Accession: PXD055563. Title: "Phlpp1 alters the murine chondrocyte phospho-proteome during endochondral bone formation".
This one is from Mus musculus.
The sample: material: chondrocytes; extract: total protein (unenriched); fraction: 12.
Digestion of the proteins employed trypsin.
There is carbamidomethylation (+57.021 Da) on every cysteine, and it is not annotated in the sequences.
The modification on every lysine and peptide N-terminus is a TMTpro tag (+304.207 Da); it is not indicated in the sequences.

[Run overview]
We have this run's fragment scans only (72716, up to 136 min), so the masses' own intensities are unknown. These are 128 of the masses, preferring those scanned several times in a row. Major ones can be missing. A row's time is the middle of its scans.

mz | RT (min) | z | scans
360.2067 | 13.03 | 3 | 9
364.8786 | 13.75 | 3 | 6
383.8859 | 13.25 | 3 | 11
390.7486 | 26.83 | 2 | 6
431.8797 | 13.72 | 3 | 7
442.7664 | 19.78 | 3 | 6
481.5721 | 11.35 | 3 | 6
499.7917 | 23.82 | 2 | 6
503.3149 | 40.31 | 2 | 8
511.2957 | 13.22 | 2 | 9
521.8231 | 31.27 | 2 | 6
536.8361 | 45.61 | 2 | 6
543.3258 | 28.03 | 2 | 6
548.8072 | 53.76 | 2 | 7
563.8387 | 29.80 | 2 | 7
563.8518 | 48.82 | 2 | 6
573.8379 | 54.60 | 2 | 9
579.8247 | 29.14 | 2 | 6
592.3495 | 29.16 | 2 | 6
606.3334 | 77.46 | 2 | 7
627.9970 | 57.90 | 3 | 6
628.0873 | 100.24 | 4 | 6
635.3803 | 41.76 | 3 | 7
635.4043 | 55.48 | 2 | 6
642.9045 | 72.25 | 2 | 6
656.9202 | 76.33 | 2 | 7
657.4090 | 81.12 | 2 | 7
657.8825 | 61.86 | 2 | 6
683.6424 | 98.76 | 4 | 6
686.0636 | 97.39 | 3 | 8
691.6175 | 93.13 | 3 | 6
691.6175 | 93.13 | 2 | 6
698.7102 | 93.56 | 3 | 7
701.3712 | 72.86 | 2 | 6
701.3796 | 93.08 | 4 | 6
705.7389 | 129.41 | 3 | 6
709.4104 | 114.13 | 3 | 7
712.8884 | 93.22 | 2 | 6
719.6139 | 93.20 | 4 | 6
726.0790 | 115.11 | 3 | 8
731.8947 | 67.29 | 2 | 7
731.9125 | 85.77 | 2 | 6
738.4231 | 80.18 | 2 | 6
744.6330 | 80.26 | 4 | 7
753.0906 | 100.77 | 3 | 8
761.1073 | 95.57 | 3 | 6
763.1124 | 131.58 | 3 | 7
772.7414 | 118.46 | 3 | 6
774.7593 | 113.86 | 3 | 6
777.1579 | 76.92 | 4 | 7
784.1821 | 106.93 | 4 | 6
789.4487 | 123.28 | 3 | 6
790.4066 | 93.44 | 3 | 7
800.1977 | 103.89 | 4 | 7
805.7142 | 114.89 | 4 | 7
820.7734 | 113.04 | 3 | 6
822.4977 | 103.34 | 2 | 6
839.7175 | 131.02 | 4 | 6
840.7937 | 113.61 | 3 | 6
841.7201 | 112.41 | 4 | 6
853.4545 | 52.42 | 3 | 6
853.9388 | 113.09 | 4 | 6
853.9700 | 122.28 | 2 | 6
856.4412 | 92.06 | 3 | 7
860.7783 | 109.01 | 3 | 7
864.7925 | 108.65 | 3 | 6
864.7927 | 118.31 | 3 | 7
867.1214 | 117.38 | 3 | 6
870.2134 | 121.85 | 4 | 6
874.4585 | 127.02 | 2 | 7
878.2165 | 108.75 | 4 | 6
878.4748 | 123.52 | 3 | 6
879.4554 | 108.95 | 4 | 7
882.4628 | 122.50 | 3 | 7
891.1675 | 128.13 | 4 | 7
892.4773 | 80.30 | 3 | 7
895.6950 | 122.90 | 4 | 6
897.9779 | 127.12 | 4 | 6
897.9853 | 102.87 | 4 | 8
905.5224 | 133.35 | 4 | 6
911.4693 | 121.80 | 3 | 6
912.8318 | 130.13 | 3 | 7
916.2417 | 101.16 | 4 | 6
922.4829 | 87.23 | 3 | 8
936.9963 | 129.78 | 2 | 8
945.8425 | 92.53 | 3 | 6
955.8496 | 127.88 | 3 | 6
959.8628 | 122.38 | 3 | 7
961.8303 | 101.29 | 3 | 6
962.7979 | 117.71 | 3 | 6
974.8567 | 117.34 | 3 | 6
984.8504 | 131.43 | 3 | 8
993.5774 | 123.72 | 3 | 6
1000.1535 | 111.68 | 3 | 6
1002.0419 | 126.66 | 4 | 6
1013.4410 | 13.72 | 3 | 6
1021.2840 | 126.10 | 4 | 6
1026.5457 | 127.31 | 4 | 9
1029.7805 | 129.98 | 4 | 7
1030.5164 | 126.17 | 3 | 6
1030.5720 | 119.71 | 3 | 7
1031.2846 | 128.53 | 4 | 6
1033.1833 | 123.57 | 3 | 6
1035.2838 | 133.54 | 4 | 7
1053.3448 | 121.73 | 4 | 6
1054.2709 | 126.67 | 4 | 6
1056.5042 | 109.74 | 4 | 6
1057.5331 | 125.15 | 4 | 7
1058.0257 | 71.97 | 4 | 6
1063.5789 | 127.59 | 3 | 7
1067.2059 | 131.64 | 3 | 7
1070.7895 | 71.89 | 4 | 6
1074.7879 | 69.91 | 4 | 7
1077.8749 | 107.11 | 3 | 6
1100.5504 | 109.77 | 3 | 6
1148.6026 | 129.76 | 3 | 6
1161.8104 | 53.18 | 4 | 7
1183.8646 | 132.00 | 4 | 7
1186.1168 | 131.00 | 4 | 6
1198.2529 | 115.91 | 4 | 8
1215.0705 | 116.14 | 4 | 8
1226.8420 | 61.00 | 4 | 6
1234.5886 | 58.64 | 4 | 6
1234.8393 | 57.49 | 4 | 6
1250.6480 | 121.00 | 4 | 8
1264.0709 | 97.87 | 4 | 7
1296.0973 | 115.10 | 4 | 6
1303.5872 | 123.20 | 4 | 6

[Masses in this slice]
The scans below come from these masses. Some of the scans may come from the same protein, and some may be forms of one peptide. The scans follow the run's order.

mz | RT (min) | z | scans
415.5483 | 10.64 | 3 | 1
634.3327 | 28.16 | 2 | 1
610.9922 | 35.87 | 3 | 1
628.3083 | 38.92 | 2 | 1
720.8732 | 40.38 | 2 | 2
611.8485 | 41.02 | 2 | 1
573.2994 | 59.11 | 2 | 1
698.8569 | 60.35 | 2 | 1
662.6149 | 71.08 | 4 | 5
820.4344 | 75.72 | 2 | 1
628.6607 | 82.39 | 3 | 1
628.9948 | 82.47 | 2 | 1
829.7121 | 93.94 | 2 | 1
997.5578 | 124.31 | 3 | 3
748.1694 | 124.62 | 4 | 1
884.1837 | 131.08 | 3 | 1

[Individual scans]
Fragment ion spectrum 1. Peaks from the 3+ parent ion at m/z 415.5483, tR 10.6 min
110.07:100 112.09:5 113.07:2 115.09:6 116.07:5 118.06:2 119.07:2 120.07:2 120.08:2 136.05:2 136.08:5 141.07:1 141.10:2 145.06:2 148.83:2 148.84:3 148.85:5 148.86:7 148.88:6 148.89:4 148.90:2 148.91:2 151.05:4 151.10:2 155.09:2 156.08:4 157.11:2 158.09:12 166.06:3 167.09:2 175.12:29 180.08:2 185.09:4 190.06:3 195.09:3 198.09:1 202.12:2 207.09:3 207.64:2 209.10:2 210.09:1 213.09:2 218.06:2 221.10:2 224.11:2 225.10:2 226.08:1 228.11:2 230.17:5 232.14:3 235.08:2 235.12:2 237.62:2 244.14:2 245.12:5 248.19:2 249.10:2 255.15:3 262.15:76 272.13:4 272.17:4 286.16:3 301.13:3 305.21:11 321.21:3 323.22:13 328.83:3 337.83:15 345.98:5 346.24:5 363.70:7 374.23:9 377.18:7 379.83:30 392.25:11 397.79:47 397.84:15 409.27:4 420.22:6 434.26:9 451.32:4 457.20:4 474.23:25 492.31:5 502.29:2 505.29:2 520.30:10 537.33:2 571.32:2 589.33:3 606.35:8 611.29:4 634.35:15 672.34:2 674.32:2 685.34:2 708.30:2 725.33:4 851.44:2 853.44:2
What each peak is:
- immonium H, 110.07
- y2+, 262.15
- y1+, 175.12
- y4+, 474.23
- b3+, 634.35
- y1-NH3+, 158.09
- tag ion, 305.21
- b1+, 392.25
- b2+, 520.30
- a3+, 606.35
- y3+, 377.18
- immonium R-NH3, 112.09
- y2-NH3+, 245.12
- a2+, 492.31
- y4-NH3+, 457.20
- y5+, 611.29
- int PD-CO, 185.09
- y6+, 725.33
- y1-H2O+, 157.11
- y2-H2O+, 244.14
- int PD, 213.09
- b2-H2O+, 502.29
- y6-NH3+, 708.30
- b5-NH3+, 851.44
- int HP, 235.12
- y4++, 237.62
Leading candidate: SQNHPDSR
P(correct): 99%
Not ruled out: -
From: DNA mismatch repair protein Msh6 (Msh6, P54276)

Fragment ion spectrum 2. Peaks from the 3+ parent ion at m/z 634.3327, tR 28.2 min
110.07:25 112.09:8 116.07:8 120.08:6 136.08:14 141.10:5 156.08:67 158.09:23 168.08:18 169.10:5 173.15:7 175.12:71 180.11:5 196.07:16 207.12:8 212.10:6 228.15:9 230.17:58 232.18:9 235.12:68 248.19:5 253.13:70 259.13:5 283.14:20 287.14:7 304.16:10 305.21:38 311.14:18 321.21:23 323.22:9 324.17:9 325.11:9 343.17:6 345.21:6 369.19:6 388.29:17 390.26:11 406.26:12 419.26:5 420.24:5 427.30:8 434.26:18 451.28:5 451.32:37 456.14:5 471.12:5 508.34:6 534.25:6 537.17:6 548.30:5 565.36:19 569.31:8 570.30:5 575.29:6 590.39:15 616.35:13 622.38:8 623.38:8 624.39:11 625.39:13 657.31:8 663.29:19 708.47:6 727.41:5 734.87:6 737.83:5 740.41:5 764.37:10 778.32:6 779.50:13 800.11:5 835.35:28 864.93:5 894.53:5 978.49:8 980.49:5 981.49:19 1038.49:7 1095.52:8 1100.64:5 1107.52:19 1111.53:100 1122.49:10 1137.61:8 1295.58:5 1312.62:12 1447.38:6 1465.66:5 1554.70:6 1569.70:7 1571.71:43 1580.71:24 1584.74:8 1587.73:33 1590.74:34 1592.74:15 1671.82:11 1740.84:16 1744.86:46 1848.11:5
What each peak is:
- y1+, 175.12
- tag ion, 305.21
- y1-NH3+, 158.09
- b1+, 434.26
- y4+, 779.50
- a1+, 406.26
- y4++, 390.26
- b8+, 1122.49
- b5+, 764.37
- immonium R-NH3, 112.09
- y7++, 569.31
- y7+, 1137.61
- y3+, 708.47
- y5+, 894.53
- b3+, 548.30
Leading candidate: EGGTDNEDATKR
P(correct): 90%
Not ruled out: -
From: Cingulin-like protein 1 (Cgnl1, Q6AW69)

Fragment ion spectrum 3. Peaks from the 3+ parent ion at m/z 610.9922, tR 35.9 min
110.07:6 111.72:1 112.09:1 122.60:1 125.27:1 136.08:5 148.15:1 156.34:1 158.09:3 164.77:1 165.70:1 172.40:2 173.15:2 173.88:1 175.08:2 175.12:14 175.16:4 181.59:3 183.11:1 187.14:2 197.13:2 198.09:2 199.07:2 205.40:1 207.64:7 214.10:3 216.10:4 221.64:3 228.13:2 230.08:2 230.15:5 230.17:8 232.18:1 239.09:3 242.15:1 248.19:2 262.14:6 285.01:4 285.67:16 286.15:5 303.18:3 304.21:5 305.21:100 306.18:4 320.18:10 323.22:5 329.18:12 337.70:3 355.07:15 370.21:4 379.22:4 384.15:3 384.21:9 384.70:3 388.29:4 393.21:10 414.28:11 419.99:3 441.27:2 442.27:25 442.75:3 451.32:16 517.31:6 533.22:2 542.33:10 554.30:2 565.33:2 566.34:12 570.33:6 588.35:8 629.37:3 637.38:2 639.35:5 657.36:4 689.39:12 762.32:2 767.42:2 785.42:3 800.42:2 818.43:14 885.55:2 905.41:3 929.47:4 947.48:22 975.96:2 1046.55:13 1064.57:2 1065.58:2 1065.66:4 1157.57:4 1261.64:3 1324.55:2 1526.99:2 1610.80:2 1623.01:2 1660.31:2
What each peak is:
- tag ion, 305.21
- b1+, 442.27
- y8+, 947.48
- b2++, 285.67
- y1+, 175.12
- y7+, 818.43
- y9+, 1046.55
- y6+, 689.39
- b3++, 329.18
- a1+, 414.28
- b3-H2O++, 320.18
- a2+, 542.33
- b4++, 393.21
- b4-H2O++, 384.21
- y5+, 588.35
- b2+, 570.33
- y4+, 517.31
- immonium H, 110.07
- y2-NH3+, 286.15
- b3-H2O+, 639.35
- b3+, 657.36
- y8-H2O+, 929.47
- y10-NH3+, 1157.57
- int QS, 216.10
- y1-NH3+, 158.09
- b4+, 785.42
- y11+, 1261.64
- y2+, 303.18
- b5++, 442.75
- b1++, 221.64
- b4-NH3++, 384.70
- a3+, 629.37
- y7-H2O+, 800.42
- b4-H2O+, 767.42
- int QV, 228.13
- int QS-H2O, 198.09
- int LQ, 242.15
- immonium R-NH3, 112.09
Leading candidate: HQSQVEETATLQR
P(correct): 99%
Not ruled out: -
From: Cingulin-like protein 1 (Cgnl1, Q6AW69)

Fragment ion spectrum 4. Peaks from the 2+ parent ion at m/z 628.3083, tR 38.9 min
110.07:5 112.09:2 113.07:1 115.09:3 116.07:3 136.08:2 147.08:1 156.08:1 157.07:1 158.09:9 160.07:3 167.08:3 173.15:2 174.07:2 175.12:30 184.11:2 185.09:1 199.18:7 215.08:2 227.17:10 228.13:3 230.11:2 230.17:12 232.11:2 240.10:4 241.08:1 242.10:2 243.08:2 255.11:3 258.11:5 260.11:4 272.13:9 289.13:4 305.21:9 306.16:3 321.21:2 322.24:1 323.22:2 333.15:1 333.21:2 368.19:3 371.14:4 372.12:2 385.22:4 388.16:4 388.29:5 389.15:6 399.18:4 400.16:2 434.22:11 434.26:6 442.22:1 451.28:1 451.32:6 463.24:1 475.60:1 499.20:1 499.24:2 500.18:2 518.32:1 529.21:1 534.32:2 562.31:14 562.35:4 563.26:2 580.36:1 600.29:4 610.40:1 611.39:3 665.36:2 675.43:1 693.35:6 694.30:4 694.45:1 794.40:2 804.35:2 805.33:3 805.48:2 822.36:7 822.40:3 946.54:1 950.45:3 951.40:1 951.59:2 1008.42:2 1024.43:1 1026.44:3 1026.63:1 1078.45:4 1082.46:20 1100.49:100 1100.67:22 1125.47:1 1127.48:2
What each peak is:
- y1+, 175.12
- b2+, 562.31
- y3+, 434.22
- tag ion, 305.21
- y1-NH3+, 158.09
- y6+, 822.36
- int QME, 389.15
- b1+, 434.26
- b3+, 693.35
- y2-NH3+, 289.13
- int QME-H2O, 371.14
- y5+, 694.30
- b4+, 822.40
- y2+, 306.16
- y6-NH3+, 805.33
- b5+, 950.45
- immonium R-NH3, 112.09
- y4+, 563.26
- y6-H2O+, 804.35
- a4+, 794.40
- a2+, 534.32
- a3+, 665.36
Leading candidate: EQMEQMR
P(correct): 99%
Not ruled out: -
From: Cingulin-like protein 1 (Cgnl1, Q6AW69)

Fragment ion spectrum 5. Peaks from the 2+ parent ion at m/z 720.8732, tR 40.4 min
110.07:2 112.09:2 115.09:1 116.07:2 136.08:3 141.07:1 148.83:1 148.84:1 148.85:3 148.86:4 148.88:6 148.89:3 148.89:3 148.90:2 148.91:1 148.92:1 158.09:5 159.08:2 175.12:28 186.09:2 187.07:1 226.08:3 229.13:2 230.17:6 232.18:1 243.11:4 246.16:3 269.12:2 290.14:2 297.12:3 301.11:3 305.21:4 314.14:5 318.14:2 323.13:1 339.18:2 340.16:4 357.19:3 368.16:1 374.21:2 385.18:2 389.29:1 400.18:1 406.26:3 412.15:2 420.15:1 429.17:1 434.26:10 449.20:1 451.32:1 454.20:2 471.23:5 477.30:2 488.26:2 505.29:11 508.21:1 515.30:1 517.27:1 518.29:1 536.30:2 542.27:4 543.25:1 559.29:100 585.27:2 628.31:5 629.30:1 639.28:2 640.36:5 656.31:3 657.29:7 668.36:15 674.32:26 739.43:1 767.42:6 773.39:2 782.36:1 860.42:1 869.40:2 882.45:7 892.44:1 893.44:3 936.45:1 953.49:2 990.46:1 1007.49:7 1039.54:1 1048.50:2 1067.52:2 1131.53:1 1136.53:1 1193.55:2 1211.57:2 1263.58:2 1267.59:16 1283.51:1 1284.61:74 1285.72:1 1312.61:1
What each peak is:
- y5+, 559.29
- y1+, 175.12
- y6+, 674.32
- b3+, 668.36
- b2+, 505.29
- b1+, 434.26
- y9+, 1007.49
- y6-NH3+, 657.29
- b5+, 882.45
- b4+, 767.42
- y4-NH3+, 471.23
- y1-NH3+, 158.09
- a3+, 640.36
- int ANQ, 314.14
- y5-NH3+, 542.27
- int NQ, 243.11
- tag ion, 305.21
- int N[+0.9840]AN, 301.11
- immonium Y, 136.08
- y2+, 246.16
- y3-NH3+, 357.19
- a1+, 406.26
- y4+, 488.26
- a2+, 477.30
- int ANQA, 385.18
- y7+, 773.39
- y2-NH3+, 229.13
- y3+, 374.21
- b6+, 953.49
- int N[+0.9840]A-CO, 159.08
- b7+, 1067.52
- int AN, 186.09
- immonium R-NH3, 112.09
- int N[+0.9840]A, 187.07
- y8+, 936.45
- y9-NH3+, 990.46
- int N[+0.9840]ANQ, 429.17
- a4+, 739.43
- int VN[+0.9840]AN, 400.18
- int AYVN[+0.9840], 449.20
- a7+, 1039.54
Leading candidate: EAYVN[+0.9840]ANQAR
P(correct): 99%
Not ruled out: -
From: Mini-chromosome maintenance complex-binding protein (Mcmbp, Q8R3C0)

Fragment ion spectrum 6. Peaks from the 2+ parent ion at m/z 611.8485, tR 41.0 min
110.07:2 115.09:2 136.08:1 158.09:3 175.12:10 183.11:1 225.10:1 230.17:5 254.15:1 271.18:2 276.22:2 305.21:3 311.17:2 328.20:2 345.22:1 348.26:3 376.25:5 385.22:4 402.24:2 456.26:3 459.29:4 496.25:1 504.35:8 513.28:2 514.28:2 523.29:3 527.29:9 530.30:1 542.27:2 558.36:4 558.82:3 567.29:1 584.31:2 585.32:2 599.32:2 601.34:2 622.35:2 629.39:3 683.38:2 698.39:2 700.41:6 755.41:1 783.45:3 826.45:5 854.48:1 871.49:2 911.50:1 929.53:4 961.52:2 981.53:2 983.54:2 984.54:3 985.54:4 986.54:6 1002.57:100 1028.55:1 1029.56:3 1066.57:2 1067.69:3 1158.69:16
What each peak is:
- y1+, 175.12
- y7+, 700.41
- b1+, 376.25
- y4-NH3+, 385.22
- b3-CH4SO+, 558.36
- b2-CH4SO+, 459.29
- y1-NH3+, 158.09
- tag ion, 305.21
- b2+, 523.29
- b4-CH4SO+, 629.39
- a1+, 348.26
- y8-CH4SO+, 783.45
- y7-NH3+, 683.38
- y6+, 601.34
- y5-NH3+, 513.28
- y3-NH3+, 328.20
- b7-CH4SO+, 871.49
- y2-NH3+, 271.18
- b3+, 622.35
- y4+, 402.24
- y6-NH3+, 584.31
- y5+, 530.30
- y3+, 345.22
Leading candidate: AM[+15.9949]VAQGGLR
P(correct): 99%
Not ruled out: -
From: DNA mismatch repair protein Msh6 (Msh6, P54276)

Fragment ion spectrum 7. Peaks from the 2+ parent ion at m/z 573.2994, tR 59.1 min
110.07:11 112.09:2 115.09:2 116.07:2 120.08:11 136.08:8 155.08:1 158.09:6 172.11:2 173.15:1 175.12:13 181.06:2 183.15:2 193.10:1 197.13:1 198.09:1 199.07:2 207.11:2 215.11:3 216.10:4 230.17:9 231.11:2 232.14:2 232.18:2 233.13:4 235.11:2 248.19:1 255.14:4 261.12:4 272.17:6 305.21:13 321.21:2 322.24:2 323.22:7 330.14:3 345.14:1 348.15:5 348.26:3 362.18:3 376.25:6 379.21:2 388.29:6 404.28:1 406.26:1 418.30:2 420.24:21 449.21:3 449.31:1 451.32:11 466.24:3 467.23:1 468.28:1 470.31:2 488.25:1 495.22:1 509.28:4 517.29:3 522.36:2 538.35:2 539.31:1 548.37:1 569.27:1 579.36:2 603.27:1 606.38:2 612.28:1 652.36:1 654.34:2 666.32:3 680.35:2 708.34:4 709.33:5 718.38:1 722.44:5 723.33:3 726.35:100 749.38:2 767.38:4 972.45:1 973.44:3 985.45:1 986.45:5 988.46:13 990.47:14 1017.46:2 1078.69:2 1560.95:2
What each peak is:
- y6+, 726.35
- b1+, 420.24
- y1+, 175.12
- tag ion, 305.21
- immonium F, 120.08
- immonium Y, 136.08
- y1-NH3+, 158.09
- y6-NH3+, 709.33
- int PYS, 348.15
- int PY-CO, 233.13
- y6-H2O+, 708.34
- int PY, 261.12
- b4+, 767.38
- y2-NH3+, 215.11
- int PYS-H2O, 330.14
- b2+, 517.29
- y4+, 466.24
- y3-NH3+, 362.18
- y4-NH3+, 449.21
- immonium R-NH3, 112.09
- y2+, 232.14
- b3+, 680.35
- b4-H2O+, 749.38
- int SF, 235.11
- int SF-CO, 207.11
- y3+, 379.21
- int PYSF, 495.22
- a3+, 652.36
- y5-NH3+, 612.28
Leading candidate: DPYSFGR
P(correct): 99%
Not ruled out: -
From: Mechanosensitive cation channel TMEM63A (Tmem63a, Q91YT8)

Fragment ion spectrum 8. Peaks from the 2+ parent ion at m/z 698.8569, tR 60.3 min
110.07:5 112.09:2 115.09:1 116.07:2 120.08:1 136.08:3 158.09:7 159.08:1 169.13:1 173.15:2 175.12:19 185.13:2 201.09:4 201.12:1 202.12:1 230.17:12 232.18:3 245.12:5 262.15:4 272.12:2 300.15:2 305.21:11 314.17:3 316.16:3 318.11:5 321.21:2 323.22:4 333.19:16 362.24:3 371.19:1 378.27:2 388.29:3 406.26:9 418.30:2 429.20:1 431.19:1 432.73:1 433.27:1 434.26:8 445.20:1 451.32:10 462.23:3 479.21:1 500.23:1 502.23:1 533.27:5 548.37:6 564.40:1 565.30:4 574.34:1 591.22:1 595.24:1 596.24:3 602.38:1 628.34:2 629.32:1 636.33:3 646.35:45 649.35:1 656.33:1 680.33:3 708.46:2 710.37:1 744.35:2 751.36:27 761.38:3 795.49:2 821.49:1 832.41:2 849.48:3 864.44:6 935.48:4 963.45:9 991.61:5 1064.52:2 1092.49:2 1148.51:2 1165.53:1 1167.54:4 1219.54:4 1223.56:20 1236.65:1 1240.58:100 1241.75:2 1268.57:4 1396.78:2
What each peak is:
- y6+, 646.35
- b4+, 751.36
- y1+, 175.12
- y3+, 333.19
- tag ion, 305.21
- y9+, 963.45
- a1+, 406.26
- b1+, 434.26
- y1-NH3+, 158.09
- b5+, 864.44
- int MAD, 318.11
- y2-NH3+, 245.12
- y5+, 533.27
- b2+, 565.30
- b6+, 935.48
- int AE, 201.09
- y2+, 262.15
- int IAE, 314.17
- y3-NH3+, 316.16
- y7+, 761.38
- b3+, 636.33
- y4+, 462.23
- immonium R-NH3, 112.09
- b7+, 1064.52
- int AEA, 272.12
- int IA, 185.13
- y6-H2O+, 628.34
- y8+, 832.41
- int ADI, 300.15
- y7-NH3+, 744.35
- y4-NH3+, 445.20
- int AS, 159.08
- int ADIA, 371.19
- y6-NH3+, 629.32
- int DIAE, 429.20
- int MADI, 431.19
Leading candidate: EMADIAEASR
P(correct): 99%
Not ruled out: -
From: Cingulin-like protein 1 (Cgnl1, Q6AW69)
Likely co-fragmented peptide: TPVSGSLK, 2+, precursor 698.94. Ions: y1+ 451.32, y2+ 564.40, b3+ 602.38, y4+ 708.46, y5+ 795.49, y7+ 991.61

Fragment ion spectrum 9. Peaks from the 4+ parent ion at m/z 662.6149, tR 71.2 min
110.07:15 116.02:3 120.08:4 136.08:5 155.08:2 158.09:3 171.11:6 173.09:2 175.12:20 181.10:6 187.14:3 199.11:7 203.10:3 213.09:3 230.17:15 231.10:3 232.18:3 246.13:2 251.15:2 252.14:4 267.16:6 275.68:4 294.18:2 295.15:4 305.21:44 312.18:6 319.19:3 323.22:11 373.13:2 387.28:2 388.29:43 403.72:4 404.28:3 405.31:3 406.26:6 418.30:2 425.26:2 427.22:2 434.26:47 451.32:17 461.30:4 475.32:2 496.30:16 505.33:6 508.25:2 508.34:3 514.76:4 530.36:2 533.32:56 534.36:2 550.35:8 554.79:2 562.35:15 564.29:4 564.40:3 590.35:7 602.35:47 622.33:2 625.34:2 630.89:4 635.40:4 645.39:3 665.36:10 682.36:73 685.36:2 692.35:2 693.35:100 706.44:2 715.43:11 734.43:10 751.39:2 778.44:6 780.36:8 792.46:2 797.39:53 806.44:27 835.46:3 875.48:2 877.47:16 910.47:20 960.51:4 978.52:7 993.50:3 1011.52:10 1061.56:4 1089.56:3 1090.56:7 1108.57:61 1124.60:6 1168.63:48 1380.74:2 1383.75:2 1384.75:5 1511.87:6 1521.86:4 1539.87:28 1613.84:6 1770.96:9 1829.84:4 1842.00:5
What each peak is:
- b3+, 693.35
- y6+, 682.36
- y10+, 1108.57
- b2+, 533.32
- y7+, 797.39
- b16++, 1168.63
- b1+, 434.26
- tag ion, 305.21
- b8+, 1539.87
- b4+, 806.44
- y1+, 175.12
- y8+, 910.47
- b5+, 877.47
- y4+, 496.30
- immonium H, 110.07
- int EK, 562.35
- y9+, 1011.52
- a3+, 665.36
- int ATEK, 734.43
- y13+, 1770.96
- y7-NH3+, 780.36
- y10-H2O+, 1090.56
- int PT, 199.11
- b6+, 978.52
- int PT-H2O, 181.10
- a2+, 505.33
- a8+, 1511.87
- y2+, 312.18
- int PT-CO, 171.11
- a1+, 406.26
- a4+, 778.44
- y14+, 1842.00
- y2-NH3+, 295.15
- b8-H2O+, 1521.86
- b6-H2O+, 960.51
- int TE, 231.10
- int TE-H2O, 213.09
- b7-H2O+, 1089.56
- y9-H2O+, 993.50
- int TE-CO, 203.10
- y12++, 835.46
- y1-NH3+, 158.09
- int IH, 251.15
- int AT, 173.09
- y10++, 554.79
- int AT-H2O, 155.08
- int N[+0.9840]GEA, 373.13
- int PTIN[+0.9840], 427.22
- y3+, 425.26
- int KP, 530.36
- int EK-CO, 534.36
- y5+, 625.34
Leading candidate: EVCLATEKPTIN[+0.9840]GEAIHR
P(correct): 99%
Not ruled out: -
From: DNA mismatch repair protein Msh6 (Msh6, P54276)

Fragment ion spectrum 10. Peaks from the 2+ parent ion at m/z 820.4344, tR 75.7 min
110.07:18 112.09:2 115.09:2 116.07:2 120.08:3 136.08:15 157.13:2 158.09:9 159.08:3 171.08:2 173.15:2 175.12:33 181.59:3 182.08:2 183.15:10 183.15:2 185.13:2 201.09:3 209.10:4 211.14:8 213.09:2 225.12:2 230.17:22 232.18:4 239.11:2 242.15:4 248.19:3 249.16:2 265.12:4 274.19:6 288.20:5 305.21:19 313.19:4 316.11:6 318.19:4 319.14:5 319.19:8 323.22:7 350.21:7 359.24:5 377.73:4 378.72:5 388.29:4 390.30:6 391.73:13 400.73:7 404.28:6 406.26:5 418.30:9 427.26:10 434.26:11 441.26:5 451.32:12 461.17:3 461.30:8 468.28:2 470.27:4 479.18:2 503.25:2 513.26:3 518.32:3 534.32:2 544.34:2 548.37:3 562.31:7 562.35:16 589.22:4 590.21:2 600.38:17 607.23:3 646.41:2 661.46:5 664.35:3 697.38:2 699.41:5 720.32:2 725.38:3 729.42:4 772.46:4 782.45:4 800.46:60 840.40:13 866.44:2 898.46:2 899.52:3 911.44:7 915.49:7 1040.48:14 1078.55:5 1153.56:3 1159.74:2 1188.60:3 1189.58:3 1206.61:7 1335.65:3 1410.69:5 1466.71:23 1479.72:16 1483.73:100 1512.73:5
What each peak is:
- y7+, 800.46
- y1+, 175.12
- tag ion, 305.21
- y5+, 600.38
- immonium Y, 136.08
- b6+, 1040.48
- y7-H2O++, 391.73
- b4+, 840.40
- b1+, 434.26
- y1-NH3+, 158.09
- b5+, 911.44
- b2+, 562.31
- y7++, 400.73
- y8+, 915.49
- y10+, 1206.61
- int DAE, 316.11
- y3+, 359.24
- y9+, 1078.55
- a1+, 406.26
- y2+, 288.20
- int LQA, 313.19
- y7-H2O+, 782.45
- y4-NH3+, 470.27
- y6+, 729.42
- y10-NH3+, 1189.58
- b3+, 725.38
- b7+, 1153.56
- y10-H2O+, 1188.60
- a3+, 697.38
- a2+, 534.32
- int YDAE, 479.18
- y8-NH3+, 898.46
- immonium R-NH3, 112.09
Leading candidate: EQYDAELQALR
P(correct): 99%
Not ruled out: -
From: Cingulin-like protein 1 (Cgnl1, Q6AW69)

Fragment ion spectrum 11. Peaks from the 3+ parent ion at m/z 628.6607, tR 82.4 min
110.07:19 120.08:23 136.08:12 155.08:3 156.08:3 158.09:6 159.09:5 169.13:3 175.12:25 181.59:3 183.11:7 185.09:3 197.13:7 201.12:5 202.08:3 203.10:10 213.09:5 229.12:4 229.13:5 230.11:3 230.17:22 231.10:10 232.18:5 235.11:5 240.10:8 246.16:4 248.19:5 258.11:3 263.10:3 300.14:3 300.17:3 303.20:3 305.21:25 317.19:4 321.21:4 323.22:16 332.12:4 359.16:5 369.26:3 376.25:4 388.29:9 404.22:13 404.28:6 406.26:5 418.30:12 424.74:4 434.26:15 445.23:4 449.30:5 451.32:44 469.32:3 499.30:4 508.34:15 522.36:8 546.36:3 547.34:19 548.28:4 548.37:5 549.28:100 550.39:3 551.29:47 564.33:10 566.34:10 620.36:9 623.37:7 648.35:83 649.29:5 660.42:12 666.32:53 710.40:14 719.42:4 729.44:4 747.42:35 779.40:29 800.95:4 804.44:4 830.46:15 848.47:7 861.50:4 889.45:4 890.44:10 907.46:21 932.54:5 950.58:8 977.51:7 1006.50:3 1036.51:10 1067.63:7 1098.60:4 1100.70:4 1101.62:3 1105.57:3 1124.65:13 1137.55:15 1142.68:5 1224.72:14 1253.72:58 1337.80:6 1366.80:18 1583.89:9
What each peak is:
- b2+, 549.28
- b3+, 648.35
- y6+, 666.32
- y5+, 551.29
- b4+, 747.42
- y7+, 779.40
- tag ion, 305.21
- y1+, 175.12
- immonium F, 120.08
- y8+, 907.46
- b5-H2O+, 830.46
- y10+, 1137.55
- b1+, 434.26
- y4+, 404.22
- y9+, 1036.51
- y8-NH3+, 890.44
- int TE-CO, 203.10
- int TE, 231.10
- a3+, 620.36
- int EQ-H2O, 240.10
- int VT-H2O, 183.11
- b5+, 848.47
- b6+, 977.51
- y1-NH3+, 158.09
- a1+, 406.26
- int TE-H2O, 213.09
- int VT, 201.12
- y2-NH3+, 229.13
- int TEQ, 359.16
- y6-NH3+, 649.29
- int FS, 235.11
- y3+, 317.19
- y2+, 246.16
- y8-H2O+, 889.45
- int ID, 229.12
- y8-H2O++, 445.23
- a4+, 719.42
- b7+, 1105.57
- int EQ, 258.11
- int DF, 263.10
- int SAA, 230.11
- y3-NH3+, 300.17
Leading candidate: EDVVTEQIDFSAAR
P(correct): 99%
Not ruled out: -
From: PALM2-AKAP2 fusion protein (Pakap, O54931)

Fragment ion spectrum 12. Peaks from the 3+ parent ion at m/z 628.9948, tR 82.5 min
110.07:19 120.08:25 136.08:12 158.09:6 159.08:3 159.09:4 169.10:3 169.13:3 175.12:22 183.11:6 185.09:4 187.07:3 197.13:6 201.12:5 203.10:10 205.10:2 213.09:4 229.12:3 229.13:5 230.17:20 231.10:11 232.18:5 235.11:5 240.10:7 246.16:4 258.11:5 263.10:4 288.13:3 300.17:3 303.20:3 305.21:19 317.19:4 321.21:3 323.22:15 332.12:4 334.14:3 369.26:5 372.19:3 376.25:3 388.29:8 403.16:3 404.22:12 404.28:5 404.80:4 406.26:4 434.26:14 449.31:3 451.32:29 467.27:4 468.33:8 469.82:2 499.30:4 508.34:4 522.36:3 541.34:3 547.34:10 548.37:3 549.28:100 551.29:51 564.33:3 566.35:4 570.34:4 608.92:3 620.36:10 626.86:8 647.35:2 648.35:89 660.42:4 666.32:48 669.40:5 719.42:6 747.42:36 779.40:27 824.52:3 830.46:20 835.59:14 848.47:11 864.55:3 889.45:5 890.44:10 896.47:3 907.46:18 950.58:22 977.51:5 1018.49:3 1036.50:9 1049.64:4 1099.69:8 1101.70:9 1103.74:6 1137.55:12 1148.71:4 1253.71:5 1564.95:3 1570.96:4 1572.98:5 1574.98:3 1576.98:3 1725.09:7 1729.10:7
What each peak is:
- b2+, 549.28
- b3+, 648.35
- y5+, 551.29
- y6+, 666.32
- b4+, 747.42
- y7+, 779.40
- immonium F, 120.08
- y1+, 175.12
- b5-H2O+, 830.46
- tag ion, 305.21
- y8+, 907.46
- b1+, 434.26
- y10+, 1137.55
- y4+, 404.22
- int TE, 231.10
- b5+, 848.47
- y8-NH3+, 890.44
- a3+, 620.36
- int TE-CO, 203.10
- y9+, 1036.50
- int EQ-H2O, 240.10
- int VT-H2O, 183.11
- a4+, 719.42
- y1-NH3+, 158.09
- int FS, 235.11
- b6+, 977.51
- int EQ, 258.11
- y2-NH3+, 229.13
- y8-H2O+, 889.45
- int VT, 201.12
- y2+, 246.16
- a1+, 406.26
- y3+, 317.19
- int DF, 263.10
- int TE-H2O, 213.09
- int SA, 159.08
- y3-NH3+, 300.17
- y9-H2O+, 1018.49
- int ID, 229.12
Leading candidate: EDVVTEQIDFSAAR as its M+1 isotope
P(correct): 99%
Not ruled out: -
From: PALM2-AKAP2 fusion protein (Pakap, O54931)

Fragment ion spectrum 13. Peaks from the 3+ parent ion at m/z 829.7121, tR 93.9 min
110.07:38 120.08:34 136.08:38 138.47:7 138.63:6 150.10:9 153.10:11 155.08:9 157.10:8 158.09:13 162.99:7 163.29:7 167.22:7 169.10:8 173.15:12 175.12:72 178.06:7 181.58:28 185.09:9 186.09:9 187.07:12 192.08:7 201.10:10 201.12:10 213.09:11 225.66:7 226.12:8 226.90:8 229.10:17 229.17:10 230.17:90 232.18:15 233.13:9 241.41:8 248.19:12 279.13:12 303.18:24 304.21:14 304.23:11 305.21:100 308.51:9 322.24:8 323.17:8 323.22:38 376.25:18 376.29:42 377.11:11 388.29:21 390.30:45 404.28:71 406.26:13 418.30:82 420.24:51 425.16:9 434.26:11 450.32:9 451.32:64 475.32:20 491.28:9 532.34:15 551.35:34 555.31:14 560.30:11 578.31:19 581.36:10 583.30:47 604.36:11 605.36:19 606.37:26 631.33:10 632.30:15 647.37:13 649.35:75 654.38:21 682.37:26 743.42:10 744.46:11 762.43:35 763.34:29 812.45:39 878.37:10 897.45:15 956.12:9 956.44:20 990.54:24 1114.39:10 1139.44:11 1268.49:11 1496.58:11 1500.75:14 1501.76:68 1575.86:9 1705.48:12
What each peak is:
- tag ion, 305.21
- b4+, 649.35
- y1+, 175.12
- b1+, 420.24
- b5+, 762.43
- y6+, 763.34
- b7+, 990.54
- y2+, 303.18
- b3+, 578.31
- y5+, 632.30
- y1-NH3+, 158.09
- y12+, 1496.58
- y10+, 1268.49
- y9+, 1139.44
- b3-H2O+, 560.30
- int CTD, 377.11
- y7+, 878.37
- b4-H2O+, 631.33
- b2+, 491.28
Leading candidate: DASALLDPMECTDMAEEQR as its M+1 isotope
P(correct): 99%
Not ruled out: -
From: Mini-chromosome maintenance complex-binding protein (Mcmbp, Q8R3C0)

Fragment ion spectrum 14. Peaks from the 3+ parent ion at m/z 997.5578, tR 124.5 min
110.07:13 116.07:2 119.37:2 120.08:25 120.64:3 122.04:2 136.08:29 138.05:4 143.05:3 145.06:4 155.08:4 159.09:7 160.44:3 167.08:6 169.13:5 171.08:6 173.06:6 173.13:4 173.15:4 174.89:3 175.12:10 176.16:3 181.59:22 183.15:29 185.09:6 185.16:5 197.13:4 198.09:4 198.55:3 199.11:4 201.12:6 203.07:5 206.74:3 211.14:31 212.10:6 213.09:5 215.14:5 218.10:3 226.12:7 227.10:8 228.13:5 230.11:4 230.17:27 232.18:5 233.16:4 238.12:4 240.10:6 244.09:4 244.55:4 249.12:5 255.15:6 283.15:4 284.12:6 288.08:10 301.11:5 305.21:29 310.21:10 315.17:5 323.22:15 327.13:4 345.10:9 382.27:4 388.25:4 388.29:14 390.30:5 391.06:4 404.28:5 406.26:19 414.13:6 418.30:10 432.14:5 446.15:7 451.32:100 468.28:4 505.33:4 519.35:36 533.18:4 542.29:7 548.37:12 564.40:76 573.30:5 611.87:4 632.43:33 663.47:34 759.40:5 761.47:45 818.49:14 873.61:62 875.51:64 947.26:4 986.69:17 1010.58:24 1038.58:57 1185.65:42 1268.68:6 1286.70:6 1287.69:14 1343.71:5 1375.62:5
What each peak is:
- y1+, 451.32
- y2+, 564.40
- b6+, 875.51
- y5+, 873.61
- b7+, 1038.58
- b4+, 761.47
- b8+, 1185.65
- b2+, 519.35
- y3+, 663.47
- b3+, 632.43
- int LP, 211.14
- int LP-CO, 183.15
- immonium Y, 136.08
- tag ion, 305.21
- immonium F, 120.08
- a7+, 1010.58
- b1+, 406.26
- y6+, 986.69
- b5+, 818.49
- int N[+0.9840]GD, 288.08
- int VLP, 310.21
- int GN[+0.9840]GD, 345.10
- int GN[+0.9840], 173.06
- b9+, 1286.70
- b9-H2O+, 1268.68
- int TV, 201.12
- int DS, 203.07
- int FT, 249.12
- b10+, 1343.71
- int TV-CO, 173.13
- int GN[+0.9840]-CO, 145.06
- int EGG, 244.09
Leading candidate: TLLEGGYFTGN[+0.9840]GDSSTVLPLVLK
P(correct): 90%
Not ruled out: -
From: DNA mismatch repair protein Msh6 (Msh6, P54276)

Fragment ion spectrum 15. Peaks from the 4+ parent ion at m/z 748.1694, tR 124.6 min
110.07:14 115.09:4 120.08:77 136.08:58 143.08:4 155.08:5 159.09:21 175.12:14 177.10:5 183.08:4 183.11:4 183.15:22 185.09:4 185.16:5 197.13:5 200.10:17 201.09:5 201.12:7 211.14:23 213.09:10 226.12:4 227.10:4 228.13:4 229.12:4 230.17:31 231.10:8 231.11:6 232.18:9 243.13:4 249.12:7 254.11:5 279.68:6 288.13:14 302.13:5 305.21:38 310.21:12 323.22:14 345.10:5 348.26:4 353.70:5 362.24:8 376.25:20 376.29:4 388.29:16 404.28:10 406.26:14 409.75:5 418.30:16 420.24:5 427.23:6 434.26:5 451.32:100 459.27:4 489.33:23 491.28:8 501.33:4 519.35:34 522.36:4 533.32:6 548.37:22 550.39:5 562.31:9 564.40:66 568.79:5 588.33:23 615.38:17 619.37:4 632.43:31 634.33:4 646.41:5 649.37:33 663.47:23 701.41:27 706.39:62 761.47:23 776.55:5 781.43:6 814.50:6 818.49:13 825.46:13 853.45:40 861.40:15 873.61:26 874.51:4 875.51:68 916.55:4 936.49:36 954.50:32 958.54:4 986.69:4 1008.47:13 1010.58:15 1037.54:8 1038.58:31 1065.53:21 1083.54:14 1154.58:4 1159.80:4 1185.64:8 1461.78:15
Relative to scan 14, this peptide measures about 1.00 Da lighter. The peaks in common include scan 14's b6+, b7+, b8+, y1+, y2+, y3+, y5+ and y6+.
What each peak is:
- y1+, 451.32
- immonium F, 120.08
- b6+, 875.51
- y2+, 564.40
- immonium Y, 136.08
- tag ion, 305.21
- b2+, 519.35
- b7+, 1038.58
- b3+, 632.43
- y5+, 873.61
- y3+, 663.47
- b4+, 761.47
- a7+, 1010.58
- b1+, 406.26
- b5+, 818.49
- int VLP, 310.21
- b8+, 1185.64
- y4+, 776.55
- b2-H2O+, 501.33
- y6+, 986.69
Leading candidate: TLLEGGYFTGNGDSSTVLPLVLK
P(correct): 90%
Not ruled out: -
From: DNA mismatch repair protein Msh6 (Msh6, P54276)

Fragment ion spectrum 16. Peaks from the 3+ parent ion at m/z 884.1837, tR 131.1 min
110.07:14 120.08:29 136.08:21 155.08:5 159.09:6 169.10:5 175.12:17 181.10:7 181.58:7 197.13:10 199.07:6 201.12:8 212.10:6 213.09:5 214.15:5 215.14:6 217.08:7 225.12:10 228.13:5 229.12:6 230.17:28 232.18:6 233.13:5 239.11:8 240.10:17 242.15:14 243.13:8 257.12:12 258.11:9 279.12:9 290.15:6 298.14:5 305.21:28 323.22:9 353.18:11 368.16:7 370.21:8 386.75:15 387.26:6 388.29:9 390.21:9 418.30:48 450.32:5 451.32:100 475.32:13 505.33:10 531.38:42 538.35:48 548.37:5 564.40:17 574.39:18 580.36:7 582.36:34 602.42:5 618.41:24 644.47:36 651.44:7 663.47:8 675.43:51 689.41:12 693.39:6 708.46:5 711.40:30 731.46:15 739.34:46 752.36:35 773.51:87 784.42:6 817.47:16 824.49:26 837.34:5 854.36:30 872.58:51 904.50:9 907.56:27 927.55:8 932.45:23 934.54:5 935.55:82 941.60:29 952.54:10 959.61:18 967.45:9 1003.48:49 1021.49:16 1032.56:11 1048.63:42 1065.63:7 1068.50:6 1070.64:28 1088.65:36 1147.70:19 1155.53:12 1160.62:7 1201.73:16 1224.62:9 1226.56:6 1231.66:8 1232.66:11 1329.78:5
What each peak is:
- y1+, 451.32
- b4+, 773.51
- b5+, 872.58
- b1+, 418.30
- b2+, 531.38
- b7+, 1088.65
- b3+, 644.47
- y2+, 582.36
- y3+, 711.40
- b6-H2O+, 941.60
- b7-H2O+, 1070.64
- tag ion, 305.21
- y4+, 824.49
- b6+, 959.61
- b8+, 1201.73
- y5+, 952.54
- int LQQ, 370.21
- y6+, 1065.63
- y3-H2O+, 693.39
- y5-H2O+, 934.54
- b9+, 1329.78
Leading candidate: LILEVSELQQQLQLEMK
P(correct): 99%
Not ruled out: -
From: Cingulin-like protein 1 (Cgnl1, Q6AW69)
Likely co-fragmented peptide: GIVDQSQQAYQEAFEISK, 3+, precursor 883.80. Ions: b2+ 475.32, y2+ 538.35, b3+ 574.39, y3+ 651.44, b4+ 689.41, b5+ 817.47, b6+ 904.50, y5+ 927.55, b7+ 1032.56, b8+ 1160.62, b9+ 1231.66

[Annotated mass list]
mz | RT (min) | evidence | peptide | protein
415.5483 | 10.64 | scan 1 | SQNHPDSR | Msh6
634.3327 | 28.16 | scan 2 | EGGTDNEDATKR | Cgnl1
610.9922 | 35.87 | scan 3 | HQSQVEETATLQR | Cgnl1
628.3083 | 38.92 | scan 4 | EQMEQMR | Cgnl1
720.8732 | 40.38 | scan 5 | EAYVN[+0.9840]ANQAR | Mcmbp
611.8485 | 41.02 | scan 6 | AM[+15.9949]VAQGGLR | Msh6
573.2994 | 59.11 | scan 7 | DPYSFGR | Tmem63a
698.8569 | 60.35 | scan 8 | EMADIAEASR | Cgnl1
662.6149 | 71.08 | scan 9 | EVCLATEKPTIN[+0.9840]GEAIHR | Msh6
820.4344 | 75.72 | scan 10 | EQYDAELQALR | Cgnl1
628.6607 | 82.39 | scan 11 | EDVVTEQIDFSAAR | Pakap
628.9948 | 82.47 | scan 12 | EDVVTEQIDFSAAR as its M+1 isotope | Pakap
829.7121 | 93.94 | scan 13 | DASALLDPMECTDMAEEQR as its M+1 isotope | Mcmbp
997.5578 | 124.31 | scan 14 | TLLEGGYFTGN[+0.9840]GDSSTVLPLVLK | Msh6
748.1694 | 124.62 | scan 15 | TLLEGGYFTGNGDSSTVLPLVLK | Msh6
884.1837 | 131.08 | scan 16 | LILEVSELQQQLQLEMK | Cgnl1

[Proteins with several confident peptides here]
- Scans 1, 6, 9, 14 and 15: 4 peptides of DNA mismatch repair protein Msh6 (Msh6, P54276). These scans cover residues 303-311, 635-657, 831-838 and 1333-1350 of its 1358 residues.
- Scans 2, 3, 4, 8, 10 and 16: 6 peptides of Cingulin-like protein 1 (Cgnl1, Q6AW69). These scans cover residues 561-572, 615-631, 654-666, 779-789, 952-961 and 1092-1098 of its 1297 residues.
- Scans 5 and 13: 2 peptides of Mini-chromosome maintenance complex-binding protein (Mcmbp, Q8R3C0). These scans cover residues 143-152 and 277-295 of its 642 residues.